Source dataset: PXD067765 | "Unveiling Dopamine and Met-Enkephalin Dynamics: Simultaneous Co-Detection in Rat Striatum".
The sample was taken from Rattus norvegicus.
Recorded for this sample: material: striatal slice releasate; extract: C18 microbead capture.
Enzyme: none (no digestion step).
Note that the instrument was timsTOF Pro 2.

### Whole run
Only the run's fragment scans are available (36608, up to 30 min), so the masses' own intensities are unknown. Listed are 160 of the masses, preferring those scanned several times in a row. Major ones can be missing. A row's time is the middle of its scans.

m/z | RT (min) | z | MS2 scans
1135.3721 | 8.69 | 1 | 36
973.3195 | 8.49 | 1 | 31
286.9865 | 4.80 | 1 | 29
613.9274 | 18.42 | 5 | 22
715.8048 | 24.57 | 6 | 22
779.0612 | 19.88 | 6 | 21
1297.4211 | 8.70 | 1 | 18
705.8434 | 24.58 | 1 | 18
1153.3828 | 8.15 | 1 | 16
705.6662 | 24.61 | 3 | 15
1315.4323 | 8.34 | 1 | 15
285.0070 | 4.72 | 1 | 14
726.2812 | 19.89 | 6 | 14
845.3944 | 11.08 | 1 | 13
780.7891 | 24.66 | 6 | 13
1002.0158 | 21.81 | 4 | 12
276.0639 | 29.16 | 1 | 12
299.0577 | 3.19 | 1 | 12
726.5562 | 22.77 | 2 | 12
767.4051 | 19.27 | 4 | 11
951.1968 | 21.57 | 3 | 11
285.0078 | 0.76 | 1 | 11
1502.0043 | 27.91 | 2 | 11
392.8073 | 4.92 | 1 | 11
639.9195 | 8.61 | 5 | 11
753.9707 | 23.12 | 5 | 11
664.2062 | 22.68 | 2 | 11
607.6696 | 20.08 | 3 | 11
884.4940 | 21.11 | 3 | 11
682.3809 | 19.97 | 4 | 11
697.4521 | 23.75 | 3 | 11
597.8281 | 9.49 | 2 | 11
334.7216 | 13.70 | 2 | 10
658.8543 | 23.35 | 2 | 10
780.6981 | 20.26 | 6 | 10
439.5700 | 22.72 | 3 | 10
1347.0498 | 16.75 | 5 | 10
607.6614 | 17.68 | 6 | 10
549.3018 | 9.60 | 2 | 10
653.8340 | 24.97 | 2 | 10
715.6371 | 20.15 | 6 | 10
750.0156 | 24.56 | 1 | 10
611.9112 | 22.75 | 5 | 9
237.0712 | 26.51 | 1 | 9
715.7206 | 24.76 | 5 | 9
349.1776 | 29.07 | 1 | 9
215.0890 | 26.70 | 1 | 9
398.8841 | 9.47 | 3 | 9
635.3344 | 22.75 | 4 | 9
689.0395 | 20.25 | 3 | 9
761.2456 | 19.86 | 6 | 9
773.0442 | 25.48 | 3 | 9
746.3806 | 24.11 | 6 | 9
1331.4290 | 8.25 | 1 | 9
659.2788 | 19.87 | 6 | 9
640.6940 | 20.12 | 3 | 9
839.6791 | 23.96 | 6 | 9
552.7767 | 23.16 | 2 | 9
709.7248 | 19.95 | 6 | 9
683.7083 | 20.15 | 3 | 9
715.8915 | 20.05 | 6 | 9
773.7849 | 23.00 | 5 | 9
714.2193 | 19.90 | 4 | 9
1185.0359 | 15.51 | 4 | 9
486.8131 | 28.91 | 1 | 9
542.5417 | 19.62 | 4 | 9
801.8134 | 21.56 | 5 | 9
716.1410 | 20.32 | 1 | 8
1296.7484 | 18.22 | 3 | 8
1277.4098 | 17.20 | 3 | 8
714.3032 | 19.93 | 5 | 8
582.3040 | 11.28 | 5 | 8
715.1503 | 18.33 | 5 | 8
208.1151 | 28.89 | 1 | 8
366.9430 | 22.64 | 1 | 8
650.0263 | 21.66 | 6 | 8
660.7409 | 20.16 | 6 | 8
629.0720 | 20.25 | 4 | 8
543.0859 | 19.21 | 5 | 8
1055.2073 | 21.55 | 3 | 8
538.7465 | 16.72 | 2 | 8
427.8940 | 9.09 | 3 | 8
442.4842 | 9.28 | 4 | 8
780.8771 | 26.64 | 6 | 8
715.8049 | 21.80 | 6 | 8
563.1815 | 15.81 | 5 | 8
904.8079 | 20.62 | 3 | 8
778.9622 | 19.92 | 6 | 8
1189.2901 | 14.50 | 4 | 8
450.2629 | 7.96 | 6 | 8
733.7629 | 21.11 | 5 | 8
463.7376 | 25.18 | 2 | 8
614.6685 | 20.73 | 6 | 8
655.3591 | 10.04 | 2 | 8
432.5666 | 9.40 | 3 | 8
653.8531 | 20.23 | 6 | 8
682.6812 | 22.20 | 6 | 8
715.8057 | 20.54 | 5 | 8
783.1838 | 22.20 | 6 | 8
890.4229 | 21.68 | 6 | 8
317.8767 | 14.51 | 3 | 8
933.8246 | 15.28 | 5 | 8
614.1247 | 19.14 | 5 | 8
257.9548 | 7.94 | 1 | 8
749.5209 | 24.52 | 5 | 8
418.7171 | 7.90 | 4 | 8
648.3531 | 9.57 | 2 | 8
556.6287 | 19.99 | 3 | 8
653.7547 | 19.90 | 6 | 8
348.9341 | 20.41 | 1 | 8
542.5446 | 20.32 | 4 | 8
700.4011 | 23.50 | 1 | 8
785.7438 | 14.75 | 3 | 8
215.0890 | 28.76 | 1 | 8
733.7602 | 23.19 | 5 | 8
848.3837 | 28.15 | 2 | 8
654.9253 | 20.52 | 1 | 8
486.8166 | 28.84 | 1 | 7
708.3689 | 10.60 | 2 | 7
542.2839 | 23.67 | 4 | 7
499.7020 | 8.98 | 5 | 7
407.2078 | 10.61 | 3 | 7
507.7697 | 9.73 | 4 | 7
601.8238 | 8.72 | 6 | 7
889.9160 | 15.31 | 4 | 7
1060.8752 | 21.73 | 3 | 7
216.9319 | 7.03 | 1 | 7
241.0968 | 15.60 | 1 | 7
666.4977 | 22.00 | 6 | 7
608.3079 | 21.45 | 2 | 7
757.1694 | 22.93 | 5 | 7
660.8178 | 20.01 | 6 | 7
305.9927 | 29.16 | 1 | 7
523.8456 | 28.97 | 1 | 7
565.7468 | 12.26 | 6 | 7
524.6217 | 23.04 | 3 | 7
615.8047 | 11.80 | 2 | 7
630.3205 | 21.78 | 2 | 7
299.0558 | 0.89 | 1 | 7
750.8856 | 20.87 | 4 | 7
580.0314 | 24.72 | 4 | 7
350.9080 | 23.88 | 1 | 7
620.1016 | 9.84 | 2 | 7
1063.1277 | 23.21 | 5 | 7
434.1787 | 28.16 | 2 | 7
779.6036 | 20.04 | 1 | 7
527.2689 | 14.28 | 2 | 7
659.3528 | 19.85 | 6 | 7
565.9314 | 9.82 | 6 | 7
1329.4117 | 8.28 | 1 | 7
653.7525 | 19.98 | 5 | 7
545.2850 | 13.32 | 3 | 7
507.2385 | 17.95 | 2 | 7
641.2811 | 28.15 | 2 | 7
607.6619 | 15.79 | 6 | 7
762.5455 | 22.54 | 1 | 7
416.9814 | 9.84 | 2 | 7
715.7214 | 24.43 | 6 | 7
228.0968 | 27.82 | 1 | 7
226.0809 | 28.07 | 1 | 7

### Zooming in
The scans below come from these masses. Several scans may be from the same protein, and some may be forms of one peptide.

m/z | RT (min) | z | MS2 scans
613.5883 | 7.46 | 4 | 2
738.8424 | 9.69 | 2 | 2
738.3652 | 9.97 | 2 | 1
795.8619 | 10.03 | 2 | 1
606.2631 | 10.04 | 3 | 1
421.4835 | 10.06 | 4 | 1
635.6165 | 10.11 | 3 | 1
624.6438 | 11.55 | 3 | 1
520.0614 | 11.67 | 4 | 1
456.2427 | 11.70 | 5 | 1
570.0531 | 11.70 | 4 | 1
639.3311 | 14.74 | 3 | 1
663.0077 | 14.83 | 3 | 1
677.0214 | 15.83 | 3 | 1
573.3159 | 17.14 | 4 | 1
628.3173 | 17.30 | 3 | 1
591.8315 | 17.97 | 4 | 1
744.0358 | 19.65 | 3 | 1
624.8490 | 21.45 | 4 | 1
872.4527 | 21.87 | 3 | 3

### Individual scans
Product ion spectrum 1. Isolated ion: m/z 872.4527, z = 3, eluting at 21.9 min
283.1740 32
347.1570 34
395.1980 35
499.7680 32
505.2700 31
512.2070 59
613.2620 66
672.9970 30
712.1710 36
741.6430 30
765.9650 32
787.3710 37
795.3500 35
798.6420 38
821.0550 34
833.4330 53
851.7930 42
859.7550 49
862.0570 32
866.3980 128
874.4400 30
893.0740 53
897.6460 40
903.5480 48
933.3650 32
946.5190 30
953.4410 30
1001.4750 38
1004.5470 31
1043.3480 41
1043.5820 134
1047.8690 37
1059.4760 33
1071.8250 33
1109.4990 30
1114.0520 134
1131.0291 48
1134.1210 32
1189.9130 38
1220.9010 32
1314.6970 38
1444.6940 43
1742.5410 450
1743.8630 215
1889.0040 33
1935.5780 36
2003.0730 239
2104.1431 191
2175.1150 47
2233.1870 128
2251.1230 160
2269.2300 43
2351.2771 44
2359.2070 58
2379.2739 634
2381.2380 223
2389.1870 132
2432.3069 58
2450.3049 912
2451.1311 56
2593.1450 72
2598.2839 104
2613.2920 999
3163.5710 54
Proposed peptide: LLILDRGFDPSSPVLHELTFQAM[+15.9949]
Confidence: highly likely
From: Syntaxin-binding protein 1 (Stxbp1, P61765)
Peaks accounted for:
512.2070 y4+
613.2620 y5+
1043.5820 b9+
1314.6970 b12+
2003.0730 b18+
2104.1431 b19+
2233.1870 b20-H2O+
2251.1230 b20+
2351.2771 a21+
2379.2739 b21+
2389.1870 y21+
2432.3069 b22-H2O+
2450.3049 b22+

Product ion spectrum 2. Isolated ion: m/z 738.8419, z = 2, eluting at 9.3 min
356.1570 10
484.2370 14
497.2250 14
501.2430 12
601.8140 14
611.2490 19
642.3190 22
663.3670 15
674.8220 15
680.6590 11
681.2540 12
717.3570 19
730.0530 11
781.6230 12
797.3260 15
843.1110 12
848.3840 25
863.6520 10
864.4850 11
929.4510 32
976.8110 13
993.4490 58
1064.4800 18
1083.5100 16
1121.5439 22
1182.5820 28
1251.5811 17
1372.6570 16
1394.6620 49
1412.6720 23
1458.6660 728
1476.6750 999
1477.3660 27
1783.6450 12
Proposed peptide: EPEKPVADSETKM[+15.9949]
Confidence: highly likely
From: Excitatory amino acid transporter 1 (Slc1a3, P24942)
Peaks accounted for:
484.2370 b4+
497.2250 y9++
797.3260 y7+
929.4510 y9-CH4SO+
993.4490 y9+
1064.4800 b10-H2O+
1121.5439 y10+
1476.6750 precursor+

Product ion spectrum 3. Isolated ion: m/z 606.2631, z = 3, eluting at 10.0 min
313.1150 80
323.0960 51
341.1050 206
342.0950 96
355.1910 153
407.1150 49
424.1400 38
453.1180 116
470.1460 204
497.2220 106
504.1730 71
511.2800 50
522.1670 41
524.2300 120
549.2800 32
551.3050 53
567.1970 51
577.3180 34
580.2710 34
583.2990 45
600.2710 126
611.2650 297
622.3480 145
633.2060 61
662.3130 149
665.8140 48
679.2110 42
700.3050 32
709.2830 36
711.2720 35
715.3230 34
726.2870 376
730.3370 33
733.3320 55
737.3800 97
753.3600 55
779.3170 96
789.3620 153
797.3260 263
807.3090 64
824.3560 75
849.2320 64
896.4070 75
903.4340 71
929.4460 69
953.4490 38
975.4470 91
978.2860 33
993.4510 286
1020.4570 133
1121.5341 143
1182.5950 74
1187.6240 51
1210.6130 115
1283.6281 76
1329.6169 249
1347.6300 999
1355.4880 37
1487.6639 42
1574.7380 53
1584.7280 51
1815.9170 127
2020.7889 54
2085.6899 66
Compared with scan 2, this peptide measures about 340.10 Da heavier. The peaks in common include that scan's y7+, y9+, y9++ and y10+.
Proposed peptide: [-17.0265]-QDNEPEKPVADSETKM[+15.9949]
Confidence: almost certain
From: Excitatory amino acid transporter 1 (Slc1a3, P24942)
Peaks accounted for:
313.1150 a3+
323.0960 b3-H2O+
341.1050 b3+
355.1910 int(PEK)
453.1180 b4-NH3+
470.1460 b4+
497.2220 y9++
524.2300 y4+
551.3050 int(PEKPV)
567.1970 b5+
611.2650 y5+
622.3480 int(PEKPVA)
665.8140 y12-NH3++
679.2110 b6-NH3+
726.2870 y6+
730.3370 y13-NH3++
733.3320 y7-CH4SO+
779.3170 y7-H2O+
797.3260 y7+
807.3090 b7-NH3+
896.4070 y8+
929.4460 y9-CH4SO+
975.4470 y9-H2O+
993.4510 y9+
1020.4570 b9+
1121.5341 y10+
1283.6281 y12-CH4SO+
1329.6169 y12-H2O+
1347.6300 y12+

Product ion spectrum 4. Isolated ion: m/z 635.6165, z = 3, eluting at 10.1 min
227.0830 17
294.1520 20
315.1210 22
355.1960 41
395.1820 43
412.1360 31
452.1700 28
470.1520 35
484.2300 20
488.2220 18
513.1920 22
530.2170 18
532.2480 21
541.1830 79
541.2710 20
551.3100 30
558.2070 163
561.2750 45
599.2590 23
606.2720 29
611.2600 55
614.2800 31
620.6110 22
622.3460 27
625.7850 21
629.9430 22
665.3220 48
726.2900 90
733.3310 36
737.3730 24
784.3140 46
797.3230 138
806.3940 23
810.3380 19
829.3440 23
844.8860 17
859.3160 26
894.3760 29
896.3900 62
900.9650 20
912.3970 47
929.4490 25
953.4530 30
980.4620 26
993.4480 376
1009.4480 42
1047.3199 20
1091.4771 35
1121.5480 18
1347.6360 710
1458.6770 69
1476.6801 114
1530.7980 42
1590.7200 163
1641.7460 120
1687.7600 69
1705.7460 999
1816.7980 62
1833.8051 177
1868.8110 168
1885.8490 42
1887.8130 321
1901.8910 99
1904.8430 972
Against scan 2, this peptide measures about 428.16 Da heavier. Shared peaks include that scan's y7+, y9+ and y10+. Moved by the same mass: scan 2's b4+ to 912.3970 (b8+ here).
Proposed peptide: AQDNEPEKPVADSETKM[+15.9949]
Confidence: almost certain
From: Excitatory amino acid transporter 1 (Slc1a3, P24942)
Peaks accounted for:
294.1520 y2+
315.1210 b3+
355.1960 int(PEK)
395.1820 y3+
412.1360 b4-NH3+
484.2300 int(EPEK)
488.2220 y9-H2O++
530.2170 a5+
541.1830 b5-NH3+
551.3100 int(PEKPV)
558.2070 b5+
561.2750 y10++
599.2590 int(PVADSE)
611.2600 y5+
614.2800 precursor-CH4SO+++
622.3460 int(PEKPVA)
625.7850 y11++
629.9430 precursor-NH3+++
665.3220 y12-H2O++
726.2900 y6+
733.3310 y7-CH4SO+
784.3140 b7+
797.3230 y7+
894.3760 b8-H2O+
896.3900 y8+
912.3970 b8+
929.4490 y9-CH4SO+
993.4480 y9+
1009.4480 b9+
1091.4771 b10-NH3+
1121.5480 y10+
1347.6360 y12+
1458.6770 y13-H2O+
1476.6801 y13+
1590.7200 y14+
1641.7460 y15-CH4SO+
1687.7600 y15-H2O+
1705.7460 y15+
1816.7980 y16-NH3+
1833.8051 y16+
1904.8430 precursor+

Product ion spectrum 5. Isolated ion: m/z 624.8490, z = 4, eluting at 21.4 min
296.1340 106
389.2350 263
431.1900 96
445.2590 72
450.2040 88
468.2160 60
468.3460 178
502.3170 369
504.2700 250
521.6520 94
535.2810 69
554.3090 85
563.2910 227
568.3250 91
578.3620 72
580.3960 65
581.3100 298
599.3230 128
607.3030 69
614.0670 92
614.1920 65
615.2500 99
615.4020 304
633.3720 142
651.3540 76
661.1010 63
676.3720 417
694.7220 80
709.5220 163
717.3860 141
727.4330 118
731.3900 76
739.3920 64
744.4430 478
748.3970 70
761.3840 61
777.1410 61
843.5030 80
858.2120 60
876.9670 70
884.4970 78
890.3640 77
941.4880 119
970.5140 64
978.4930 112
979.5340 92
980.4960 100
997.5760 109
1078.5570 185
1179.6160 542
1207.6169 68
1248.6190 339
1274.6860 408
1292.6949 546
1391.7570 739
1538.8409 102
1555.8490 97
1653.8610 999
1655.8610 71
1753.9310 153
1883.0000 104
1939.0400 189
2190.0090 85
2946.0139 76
Proposed peptide: TGHPGIIPPHATLVFDVELLKLE
Confidence: almost certain
From: Peptidyl-prolyl cis-trans isomerase FKBP1A (Fkbp1a, Q62658)
Peaks accounted for:
296.1340 b3+
389.2350 y3+
450.2040 b5+
468.3460 int(LLKL)
502.3170 y4+
504.2700 b10++
563.2910 b6+
581.3100 b12-H2O++
615.4020 y5+
676.3720 b7+
744.4430 y6+
843.5030 y7+
876.9670 b17++
941.4880 b18++
1078.5570 b11+
1179.6160 b12+
1274.6860 b13-H2O+
1292.6949 b13+
1391.7570 b14+
1538.8409 b15+
1653.8610 b16+

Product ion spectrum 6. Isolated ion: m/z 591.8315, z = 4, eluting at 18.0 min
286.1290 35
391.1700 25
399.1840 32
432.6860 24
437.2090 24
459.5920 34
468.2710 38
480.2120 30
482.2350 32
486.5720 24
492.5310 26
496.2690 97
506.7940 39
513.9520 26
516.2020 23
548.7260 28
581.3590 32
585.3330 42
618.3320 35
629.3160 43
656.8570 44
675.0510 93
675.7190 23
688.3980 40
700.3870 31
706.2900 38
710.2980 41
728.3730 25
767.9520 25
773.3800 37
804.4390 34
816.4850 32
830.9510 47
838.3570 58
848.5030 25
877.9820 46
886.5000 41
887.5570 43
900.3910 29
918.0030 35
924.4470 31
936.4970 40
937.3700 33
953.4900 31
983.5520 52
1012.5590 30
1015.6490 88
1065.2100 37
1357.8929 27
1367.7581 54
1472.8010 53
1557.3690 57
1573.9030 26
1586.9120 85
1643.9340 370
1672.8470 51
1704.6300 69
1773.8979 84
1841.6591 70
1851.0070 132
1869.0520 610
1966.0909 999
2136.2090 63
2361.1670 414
Proposed peptide: LDLGPPQGNSEQIKAKLSRLSL
Confidence: highly likely
From: non-specific serine/threonine protein kinase (Lmtk3, F1LSB5)
Peaks accounted for:
496.2690 b5+
675.0510 y19+++
877.9820 y16-NH3++
886.5000 y16++
887.5570 y8+
983.5520 y18++
1015.6490 y9+
1586.9120 y14+
1643.9340 y15+
1851.0070 y17-H2O+
1869.0520 y17+
1966.0909 y18+
2136.2090 y20+

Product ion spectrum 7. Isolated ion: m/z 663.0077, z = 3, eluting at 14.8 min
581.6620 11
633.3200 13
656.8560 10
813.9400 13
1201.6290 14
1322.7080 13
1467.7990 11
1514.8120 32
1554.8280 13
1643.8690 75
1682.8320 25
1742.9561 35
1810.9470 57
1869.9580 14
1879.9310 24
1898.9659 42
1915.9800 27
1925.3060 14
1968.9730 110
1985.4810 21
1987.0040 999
Proposed peptide: DEVESLIKRHEAFQKSA
Confidence: highly likely
From: Spectrin beta chain, non-erythrocytic 2 (Sptbn2, Q9QWN8)
Peaks accounted for:
633.3200 y6-H2O+
813.9400 y14-NH3++
1201.6290 y10+
1514.8120 y13+
1554.8280 b13+
1643.8690 y14+
1682.8320 b14+
1742.9561 y15+
1810.9470 b15+
1879.9310 b16-H2O+
1987.0040 precursor+

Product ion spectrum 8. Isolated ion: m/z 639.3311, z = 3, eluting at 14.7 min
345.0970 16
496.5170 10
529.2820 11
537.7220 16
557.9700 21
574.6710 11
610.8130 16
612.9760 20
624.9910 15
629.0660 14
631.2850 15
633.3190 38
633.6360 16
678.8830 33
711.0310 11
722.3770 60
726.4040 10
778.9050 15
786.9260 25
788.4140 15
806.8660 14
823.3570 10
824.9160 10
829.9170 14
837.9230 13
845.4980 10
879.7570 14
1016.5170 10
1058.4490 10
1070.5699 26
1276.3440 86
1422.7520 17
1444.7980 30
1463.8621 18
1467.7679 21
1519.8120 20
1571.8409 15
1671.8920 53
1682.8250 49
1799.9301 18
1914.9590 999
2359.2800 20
Proposed peptide: DEVESLIKRHEAFQKS
Confidence: highly likely
From: Spectrin beta chain, non-erythrocytic 2 (Sptbn2, Q9QWN8)
Peaks accounted for:
557.9700 y14+++
633.3190 precursor-H2O+++
678.8830 y11++
786.9260 y13++
1070.5699 b9+
1671.8920 y14+
1682.8250 b14+

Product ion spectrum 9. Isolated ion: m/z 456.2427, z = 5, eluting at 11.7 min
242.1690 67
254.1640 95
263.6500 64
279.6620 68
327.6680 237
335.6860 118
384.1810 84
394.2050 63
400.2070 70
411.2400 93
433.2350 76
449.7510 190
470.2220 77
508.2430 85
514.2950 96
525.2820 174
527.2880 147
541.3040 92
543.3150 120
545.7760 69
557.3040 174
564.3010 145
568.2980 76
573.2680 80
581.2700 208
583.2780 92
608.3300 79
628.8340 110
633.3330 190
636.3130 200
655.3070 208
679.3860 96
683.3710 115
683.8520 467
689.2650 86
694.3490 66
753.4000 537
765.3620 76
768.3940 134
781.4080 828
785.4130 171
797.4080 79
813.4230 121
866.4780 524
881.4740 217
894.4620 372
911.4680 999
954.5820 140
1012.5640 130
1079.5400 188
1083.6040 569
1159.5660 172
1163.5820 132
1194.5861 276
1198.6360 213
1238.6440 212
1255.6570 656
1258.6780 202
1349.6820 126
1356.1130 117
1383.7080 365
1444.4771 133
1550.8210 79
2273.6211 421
Proposed peptide: RRPDQQLQGDGKIIDRRPE
Confidence: almost certain
From: SERPINE1 mRNA-binding protein 1 (Serbp1, Q6AXS5)
Peaks accounted for:
327.6680 y5-H2O++
384.1810 y3-NH3+
400.2070 y10+++
449.7510 y7++
508.2430 b4-NH3+
525.2820 b4+
541.3040 int(IDRR)
557.3040 y4+
636.3130 b5-NH3+
655.3070 y5-NH3+
683.8520 y12-NH3++
753.4000 a6+
768.3940 y6-NH3+
781.4080 b6+
785.4130 y6+
866.4780 a7+
881.4740 y7-NH3+
894.4620 b7+
1079.5400 b9+
1083.6040 y9+
1194.5861 b10+
1198.6360 y10+
1238.6440 y11-NH3+
1255.6570 y11+
1383.7080 y12+

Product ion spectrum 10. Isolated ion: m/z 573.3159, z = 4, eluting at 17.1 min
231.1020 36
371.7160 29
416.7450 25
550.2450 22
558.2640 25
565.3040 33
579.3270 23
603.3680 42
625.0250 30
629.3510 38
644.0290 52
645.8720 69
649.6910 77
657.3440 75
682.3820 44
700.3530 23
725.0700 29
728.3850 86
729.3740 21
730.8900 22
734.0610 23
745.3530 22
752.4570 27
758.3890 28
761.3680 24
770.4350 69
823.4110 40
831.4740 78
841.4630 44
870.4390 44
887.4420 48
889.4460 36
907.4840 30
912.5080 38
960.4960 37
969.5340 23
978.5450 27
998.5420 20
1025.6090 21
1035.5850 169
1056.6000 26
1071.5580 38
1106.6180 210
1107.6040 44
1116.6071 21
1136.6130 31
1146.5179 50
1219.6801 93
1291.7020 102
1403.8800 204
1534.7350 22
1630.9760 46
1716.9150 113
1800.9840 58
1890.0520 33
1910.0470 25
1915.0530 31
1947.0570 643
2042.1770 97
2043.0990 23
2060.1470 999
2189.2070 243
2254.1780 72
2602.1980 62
Proposed peptide: TELGSGDKVLALAGFEVEKAKK
Confidence: almost certain
From: Protein LZIC (Lzic, Q5PQN7)
Peaks accounted for:
231.1020 b2+
603.3680 y5+
645.8720 y12++
649.6910 y19+++
831.4740 y7+
870.4390 b9-NH3+
887.4420 b9+
978.5450 y8+
1035.5850 y9+
1071.5580 b11+
1106.6180 y10+
1107.6040 y10+ iso1
1219.6801 y11+
1630.9760 y15+
1890.0520 y18+
1947.0570 y19+
2042.1770 y20-H2O+
2043.0990 y20-NH3+
2060.1470 y20+
2189.2070 y21+

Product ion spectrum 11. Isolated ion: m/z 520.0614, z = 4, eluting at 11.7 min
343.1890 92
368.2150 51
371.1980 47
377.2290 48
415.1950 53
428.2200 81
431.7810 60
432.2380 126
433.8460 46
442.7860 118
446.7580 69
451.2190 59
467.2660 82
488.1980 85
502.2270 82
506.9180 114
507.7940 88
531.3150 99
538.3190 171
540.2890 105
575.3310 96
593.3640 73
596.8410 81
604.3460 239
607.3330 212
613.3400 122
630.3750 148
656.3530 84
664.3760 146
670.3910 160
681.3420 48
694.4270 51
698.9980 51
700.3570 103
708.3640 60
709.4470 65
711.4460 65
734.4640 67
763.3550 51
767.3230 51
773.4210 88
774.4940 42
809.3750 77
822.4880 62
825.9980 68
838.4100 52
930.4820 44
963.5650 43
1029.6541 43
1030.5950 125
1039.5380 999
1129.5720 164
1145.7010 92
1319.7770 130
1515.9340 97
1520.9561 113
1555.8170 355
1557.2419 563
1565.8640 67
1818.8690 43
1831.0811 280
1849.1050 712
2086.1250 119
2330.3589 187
Proposed peptide: DIAKEVKKHAAKKVVKGLD
Confidence: almost certain
From: Synaptic vesicle glycoprotein 2A (Sv2a, Q02563)
Peaks accounted for:
432.2380 y4+
531.3150 y5+
593.3640 y16+++
613.3400 y6-NH3+
630.3750 y6+
656.3530 b6+
711.4460 y13++
963.5650 b18-H2O++
1319.7770 b12+
1520.9561 y14+
1831.0811 b17+
1849.1050 y17+

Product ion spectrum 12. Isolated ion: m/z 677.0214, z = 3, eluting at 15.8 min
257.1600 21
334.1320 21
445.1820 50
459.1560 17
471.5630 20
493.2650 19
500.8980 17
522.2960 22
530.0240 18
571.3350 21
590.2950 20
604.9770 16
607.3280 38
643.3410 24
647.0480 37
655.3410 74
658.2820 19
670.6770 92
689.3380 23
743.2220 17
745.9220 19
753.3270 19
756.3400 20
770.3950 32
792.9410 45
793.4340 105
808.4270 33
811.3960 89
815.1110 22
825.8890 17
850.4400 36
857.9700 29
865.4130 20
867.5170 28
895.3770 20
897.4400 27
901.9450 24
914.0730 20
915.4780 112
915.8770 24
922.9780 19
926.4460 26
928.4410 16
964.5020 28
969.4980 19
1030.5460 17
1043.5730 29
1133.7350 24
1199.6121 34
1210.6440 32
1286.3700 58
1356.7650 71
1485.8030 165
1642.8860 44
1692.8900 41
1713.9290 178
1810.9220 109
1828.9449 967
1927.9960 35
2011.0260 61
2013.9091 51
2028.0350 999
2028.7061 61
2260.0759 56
Proposed peptide: TVDEVESLIKRHEAFQK
Confidence: almost certain
From: Spectrin beta chain, non-erythrocytic 2 (Sptbn2, Q9QWN8)
Peaks accounted for:
257.1600 y2-H2O+
445.1820 b4+
493.2650 y4+
522.2960 y8++
643.3410 y16+++
792.9410 y13++
897.4400 y7-H2O+
915.4780 y7+
964.5020 y16++
1043.5730 y8+
1356.7650 y11+
1485.8030 y12+
1713.9290 y14+
1810.9220 y15-H2O+
1828.9449 y15+
1927.9960 y16+

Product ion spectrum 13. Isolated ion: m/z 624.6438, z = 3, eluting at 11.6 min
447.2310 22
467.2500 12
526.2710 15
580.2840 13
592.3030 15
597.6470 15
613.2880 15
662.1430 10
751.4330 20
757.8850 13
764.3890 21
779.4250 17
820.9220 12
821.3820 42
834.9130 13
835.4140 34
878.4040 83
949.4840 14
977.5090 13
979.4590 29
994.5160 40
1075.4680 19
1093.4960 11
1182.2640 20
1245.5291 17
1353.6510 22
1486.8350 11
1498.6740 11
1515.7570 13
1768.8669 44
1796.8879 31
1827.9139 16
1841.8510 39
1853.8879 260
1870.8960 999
Proposed peptide: RPKPGGWNTGGSRYPGQG
Confidence: highly likely
From: Major prion protein (Prnp, P13852)
Peaks accounted for:
447.2310 b8++
526.2710 b10++
751.4330 a7+
757.8850 b14++
779.4250 b7+
821.3820 y8+
834.9130 b16++
878.4040 y9+
979.4590 y10+
994.5160 b9+
1075.4680 y11-H2O+
1093.4960 y11+
1768.8669 a17+
1796.8879 b17+

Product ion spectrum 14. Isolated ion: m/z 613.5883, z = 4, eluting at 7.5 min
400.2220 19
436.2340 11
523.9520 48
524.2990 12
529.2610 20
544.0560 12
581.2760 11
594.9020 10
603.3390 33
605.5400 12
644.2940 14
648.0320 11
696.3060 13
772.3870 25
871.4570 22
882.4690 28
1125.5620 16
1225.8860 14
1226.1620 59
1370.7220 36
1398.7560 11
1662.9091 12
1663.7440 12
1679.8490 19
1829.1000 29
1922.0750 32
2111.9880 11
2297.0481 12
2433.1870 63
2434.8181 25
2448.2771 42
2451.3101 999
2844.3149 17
Proposed peptide: PKRKAEGDAKGDKAKVKDEPQR
Confidence: highly likely
From: Non-histone chromosomal protein HMG-17 (ENSRNOG00000068549, A0A8I6AC51)
Peaks accounted for:
400.2220 y3+
436.2340 y7++
523.9520 y14+++
529.2610 y4+
603.3390 b17+++
644.2940 y5+
772.3870 y6+
871.4570 y7+
882.4690 b8+
1226.1620 precursor++
1370.7220 y12+
1662.9091 b16-NH3+
2451.3101 precursor+

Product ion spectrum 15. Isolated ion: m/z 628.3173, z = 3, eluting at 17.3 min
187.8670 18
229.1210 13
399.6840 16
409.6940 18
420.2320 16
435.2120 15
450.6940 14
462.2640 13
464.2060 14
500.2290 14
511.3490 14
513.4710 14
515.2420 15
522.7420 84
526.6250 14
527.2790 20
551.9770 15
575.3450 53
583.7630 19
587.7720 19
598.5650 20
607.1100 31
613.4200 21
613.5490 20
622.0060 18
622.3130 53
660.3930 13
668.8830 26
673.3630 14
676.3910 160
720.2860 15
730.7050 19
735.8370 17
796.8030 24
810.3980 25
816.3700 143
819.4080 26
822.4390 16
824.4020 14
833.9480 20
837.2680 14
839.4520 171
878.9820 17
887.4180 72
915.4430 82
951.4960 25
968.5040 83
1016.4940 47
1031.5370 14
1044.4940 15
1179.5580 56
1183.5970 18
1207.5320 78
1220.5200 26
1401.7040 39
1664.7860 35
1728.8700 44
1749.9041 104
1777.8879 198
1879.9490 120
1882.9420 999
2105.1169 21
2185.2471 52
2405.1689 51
Proposed peptide: [+42.0106]-SRKASEDVEYTLRSLS
Confidence: almost certain
From: Proton myo-inositol cotransporter (Slc2a13, Q921A2)
Peaks accounted for:
399.6840 b7-H2O++
420.2320 y7++
462.2640 y4+
522.7420 b9++
575.3450 y5+
622.3130 precursor-H2O+++
676.3910 y6+
816.3700 b7+
822.4390 y7-NH3+
824.4020 b14-NH3++
839.4520 y7+
915.4430 b8+
951.4960 y8-NH3+
968.5040 y8+
1016.4940 a9+
1044.4940 b9+
1179.5580 a10+
1207.5320 b10+
1664.7860 b14+
1749.9041 a15+
1777.8879 b15+
1882.9420 precursor+

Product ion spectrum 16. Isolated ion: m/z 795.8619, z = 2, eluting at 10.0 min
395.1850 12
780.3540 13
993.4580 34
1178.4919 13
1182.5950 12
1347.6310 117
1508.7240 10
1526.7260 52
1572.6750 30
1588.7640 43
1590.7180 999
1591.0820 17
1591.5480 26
Against scan 4, the neutral mass is about 314.12 Da lighter. Recurring here: that scan's y3+, y9+ and y12+.
Proposed peptide: NEPEKPVADSETKM[+15.9949]
Confidence: about even
From: Excitatory amino acid transporter 1 (Slc1a3, P24942), if the peptide is right
Peaks accounted for:
395.1850 y3+
993.4580 y9+
1178.4919 b11-H2O+
1347.6310 y12+
1590.7180 precursor+

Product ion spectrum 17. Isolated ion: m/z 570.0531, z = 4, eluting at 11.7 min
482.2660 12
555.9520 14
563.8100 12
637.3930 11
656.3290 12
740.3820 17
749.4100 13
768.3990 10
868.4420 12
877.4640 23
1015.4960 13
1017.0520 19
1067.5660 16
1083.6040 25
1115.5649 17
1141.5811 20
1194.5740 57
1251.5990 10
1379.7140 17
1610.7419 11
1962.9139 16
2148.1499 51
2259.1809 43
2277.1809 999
Proposed peptide: RRPDQQLQGDGKIIDRRPE
Confidence: about even
From: SERPINE1 mRNA-binding protein 1 (Serbp1, Q6AXS5), if the peptide is right
Peaks accounted for:
740.3820 y13-NH3++
768.3990 y6-NH3+
868.4420 y15-NH3++
877.4640 b7-NH3+
1017.0520 b17++
1083.6040 y9+
1194.5740 b10+
1251.5990 b11+
1379.7140 b12+
2277.1809 precursor+

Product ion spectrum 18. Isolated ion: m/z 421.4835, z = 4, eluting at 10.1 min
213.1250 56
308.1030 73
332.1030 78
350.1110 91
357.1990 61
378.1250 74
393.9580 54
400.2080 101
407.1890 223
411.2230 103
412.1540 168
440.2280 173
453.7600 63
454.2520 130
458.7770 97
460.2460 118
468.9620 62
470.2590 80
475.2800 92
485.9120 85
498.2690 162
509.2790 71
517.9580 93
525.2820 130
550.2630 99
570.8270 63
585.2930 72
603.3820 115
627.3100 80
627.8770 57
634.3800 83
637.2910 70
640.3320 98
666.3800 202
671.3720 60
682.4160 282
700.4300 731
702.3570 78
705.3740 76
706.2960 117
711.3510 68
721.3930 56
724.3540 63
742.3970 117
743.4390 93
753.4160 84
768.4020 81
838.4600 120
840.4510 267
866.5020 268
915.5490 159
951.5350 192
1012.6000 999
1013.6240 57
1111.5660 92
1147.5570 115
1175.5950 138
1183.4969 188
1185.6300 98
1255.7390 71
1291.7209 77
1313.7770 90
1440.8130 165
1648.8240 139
Proposed peptide: NQWNKPSKPKTNLK
Confidence: almost certain
From: Major prion protein (Prnp, P13852)
Peaks accounted for:
357.1990 y3-NH3+
412.1540 b3-NH3+
475.2800 y4+
603.3820 y5+
627.8770 y11++
682.4160 y6-H2O+
700.4300 y6+
915.5490 y8+
1012.6000 y9+
1440.8130 y12+

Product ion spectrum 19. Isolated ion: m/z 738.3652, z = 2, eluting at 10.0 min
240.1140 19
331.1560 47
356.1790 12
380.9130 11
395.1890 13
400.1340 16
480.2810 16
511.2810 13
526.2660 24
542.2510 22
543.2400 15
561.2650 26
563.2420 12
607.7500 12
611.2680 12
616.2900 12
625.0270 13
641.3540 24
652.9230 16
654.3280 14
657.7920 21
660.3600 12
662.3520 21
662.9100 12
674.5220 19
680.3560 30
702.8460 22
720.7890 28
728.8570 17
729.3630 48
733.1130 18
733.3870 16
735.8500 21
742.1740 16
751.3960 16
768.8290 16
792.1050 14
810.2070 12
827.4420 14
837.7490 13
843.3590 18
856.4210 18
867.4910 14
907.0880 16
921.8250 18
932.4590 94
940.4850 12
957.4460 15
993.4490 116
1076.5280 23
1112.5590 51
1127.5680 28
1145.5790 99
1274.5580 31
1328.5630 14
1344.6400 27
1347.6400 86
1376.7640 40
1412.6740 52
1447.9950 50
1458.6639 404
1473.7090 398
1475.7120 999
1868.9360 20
Proposed peptide: VAAGTGSPSKTSTPNT
Confidence: highly likely
From: LIM and calponin homology domains 1 (Limch1, A0A8I5XVC5)
Peaks accounted for:
331.1560 y3+
526.2660 b7-H2O+
729.3630 precursor-H2O++
856.4210 b10+
932.4590 y9+
940.4850 b11-NH3+
1076.5280 y11+
1127.5680 b13-H2O+
1145.5790 b13+
1475.7120 precursor+

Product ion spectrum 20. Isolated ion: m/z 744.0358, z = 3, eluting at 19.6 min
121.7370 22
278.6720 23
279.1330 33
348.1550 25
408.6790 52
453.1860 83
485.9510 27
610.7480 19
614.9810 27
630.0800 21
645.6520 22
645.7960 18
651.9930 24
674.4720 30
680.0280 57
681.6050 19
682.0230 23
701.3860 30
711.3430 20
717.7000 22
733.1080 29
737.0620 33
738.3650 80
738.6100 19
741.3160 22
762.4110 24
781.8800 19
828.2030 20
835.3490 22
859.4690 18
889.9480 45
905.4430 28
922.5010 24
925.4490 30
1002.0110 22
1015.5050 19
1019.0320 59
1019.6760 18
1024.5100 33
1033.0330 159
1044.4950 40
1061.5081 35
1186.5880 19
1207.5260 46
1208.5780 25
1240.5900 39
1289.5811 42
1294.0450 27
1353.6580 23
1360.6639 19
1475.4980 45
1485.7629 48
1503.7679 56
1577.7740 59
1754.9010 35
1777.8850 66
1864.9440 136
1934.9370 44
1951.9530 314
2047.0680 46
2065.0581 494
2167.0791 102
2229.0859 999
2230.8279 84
Against scan 15, this peptide measures about 347.16 Da heavier. Recurring here: that scan's b9+, b10+ and b15+. Moved by the same mass: that scan's y5+ to 922.5010 (y8+ here), y7+ to 1186.5880 (y10+ here).
Proposed peptide: [+42.0106]-SRKASEDVEYTLRSLSSLM[+15.9949]
Confidence: almost certain
From: Proton myo-inositol cotransporter (Slc2a13, Q921A2)
Peaks accounted for:
279.1330 y2+
348.1550 y3-H2O+
408.6790 b7++
453.1860 y4+
645.7960 b11-H2O++
711.3430 b12++
738.3650 precursor-NH3+++
905.4430 y8-NH3+
922.5010 y8+
1024.5100 b18-NH3++
1033.0330 b18++
1044.4950 b9+
1186.5880 y10+
1207.5260 b10+
1577.7740 b13+
1777.8850 b15+
1864.9440 b16+
1934.9370 b17-NH3+
1951.9530 b17+
2047.0680 b18-H2O+
2065.0581 b18+

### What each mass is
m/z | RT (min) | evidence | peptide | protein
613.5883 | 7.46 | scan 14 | PKRKAEGDAKGDKAKVKDEPQR | Non-histone chromosomal protein HMG-17 (A0A8I6AC51)
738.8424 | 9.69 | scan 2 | EPEKPVADSETKM[+15.9949] | Slc1a3
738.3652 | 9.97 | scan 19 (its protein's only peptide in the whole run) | VAAGTGSPSKTSTPNT | Limch1 (rests on one peptide)
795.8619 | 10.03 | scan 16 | NEPEKPVADSETKM[+15.9949] (uncertain) | Slc1a3, if the peptide is right
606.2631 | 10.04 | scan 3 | [-17.0265]-QDNEPEKPVADSETKM[+15.9949] | Slc1a3
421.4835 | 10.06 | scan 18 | NQWNKPSKPKTNLK | Prnp
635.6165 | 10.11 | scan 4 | AQDNEPEKPVADSETKM[+15.9949] | Slc1a3
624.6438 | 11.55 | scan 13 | RPKPGGWNTGGSRYPGQG | Prnp
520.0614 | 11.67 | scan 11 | DIAKEVKKHAAKKVVKGLD | Sv2a
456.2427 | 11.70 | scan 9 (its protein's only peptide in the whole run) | RRPDQQLQGDGKIIDRRPE | Serbp1 (rests on one peptide)
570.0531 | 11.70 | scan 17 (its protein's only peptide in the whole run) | RRPDQQLQGDGKIIDRRPE (uncertain) | Serbp1, if the peptide is right (rests on one peptide)
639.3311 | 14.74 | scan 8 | DEVESLIKRHEAFQKS | Sptbn2
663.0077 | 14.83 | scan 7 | DEVESLIKRHEAFQKSA | Sptbn2
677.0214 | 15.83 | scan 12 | TVDEVESLIKRHEAFQK | Sptbn2
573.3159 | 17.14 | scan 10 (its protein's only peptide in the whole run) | TELGSGDKVLALAGFEVEKAKK | Lzic (rests on one peptide)
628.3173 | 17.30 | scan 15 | [+42.0106]-SRKASEDVEYTLRSLS | Slc2a13
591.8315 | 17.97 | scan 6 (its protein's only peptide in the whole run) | LDLGPPQGNSEQIKAKLSRLSL | Lmtk3 (rests on one peptide)
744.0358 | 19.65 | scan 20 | [+42.0106]-SRKASEDVEYTLRSLSSLM[+15.9949] | Slc2a13
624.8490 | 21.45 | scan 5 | TGHPGIIPPHATLVFDVELLKLE | Fkbp1a
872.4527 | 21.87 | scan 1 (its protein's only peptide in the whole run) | LLILDRGFDPSSPVLHELTFQAM[+15.9949] | Stxbp1 (rests on one peptide)

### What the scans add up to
- Scans 2, 3 and 4: 3 peptides of Excitatory amino acid transporter 1 (Slc1a3, P24942). These scans cover residues 527-543 of its 543 residues. Scan 16 may belong here too.
- Scans 7, 8 and 12: 3 peptides of Spectrin beta chain, non-erythrocytic 2 (Sptbn2, Q9QWN8). These scans cover residues 2044-2062 of its 2388 residues.
- Scans 13 and 18: 2 peptides of Major prion protein (Prnp, P13852). These scans cover residues 25-42 and 97-110 of its 254 residues.
- Scans 15 and 20: 2 peptides of Proton myo-inositol cotransporter (Slc2a13, Q921A2). These scans cover residues 2-20 of its 637 residues.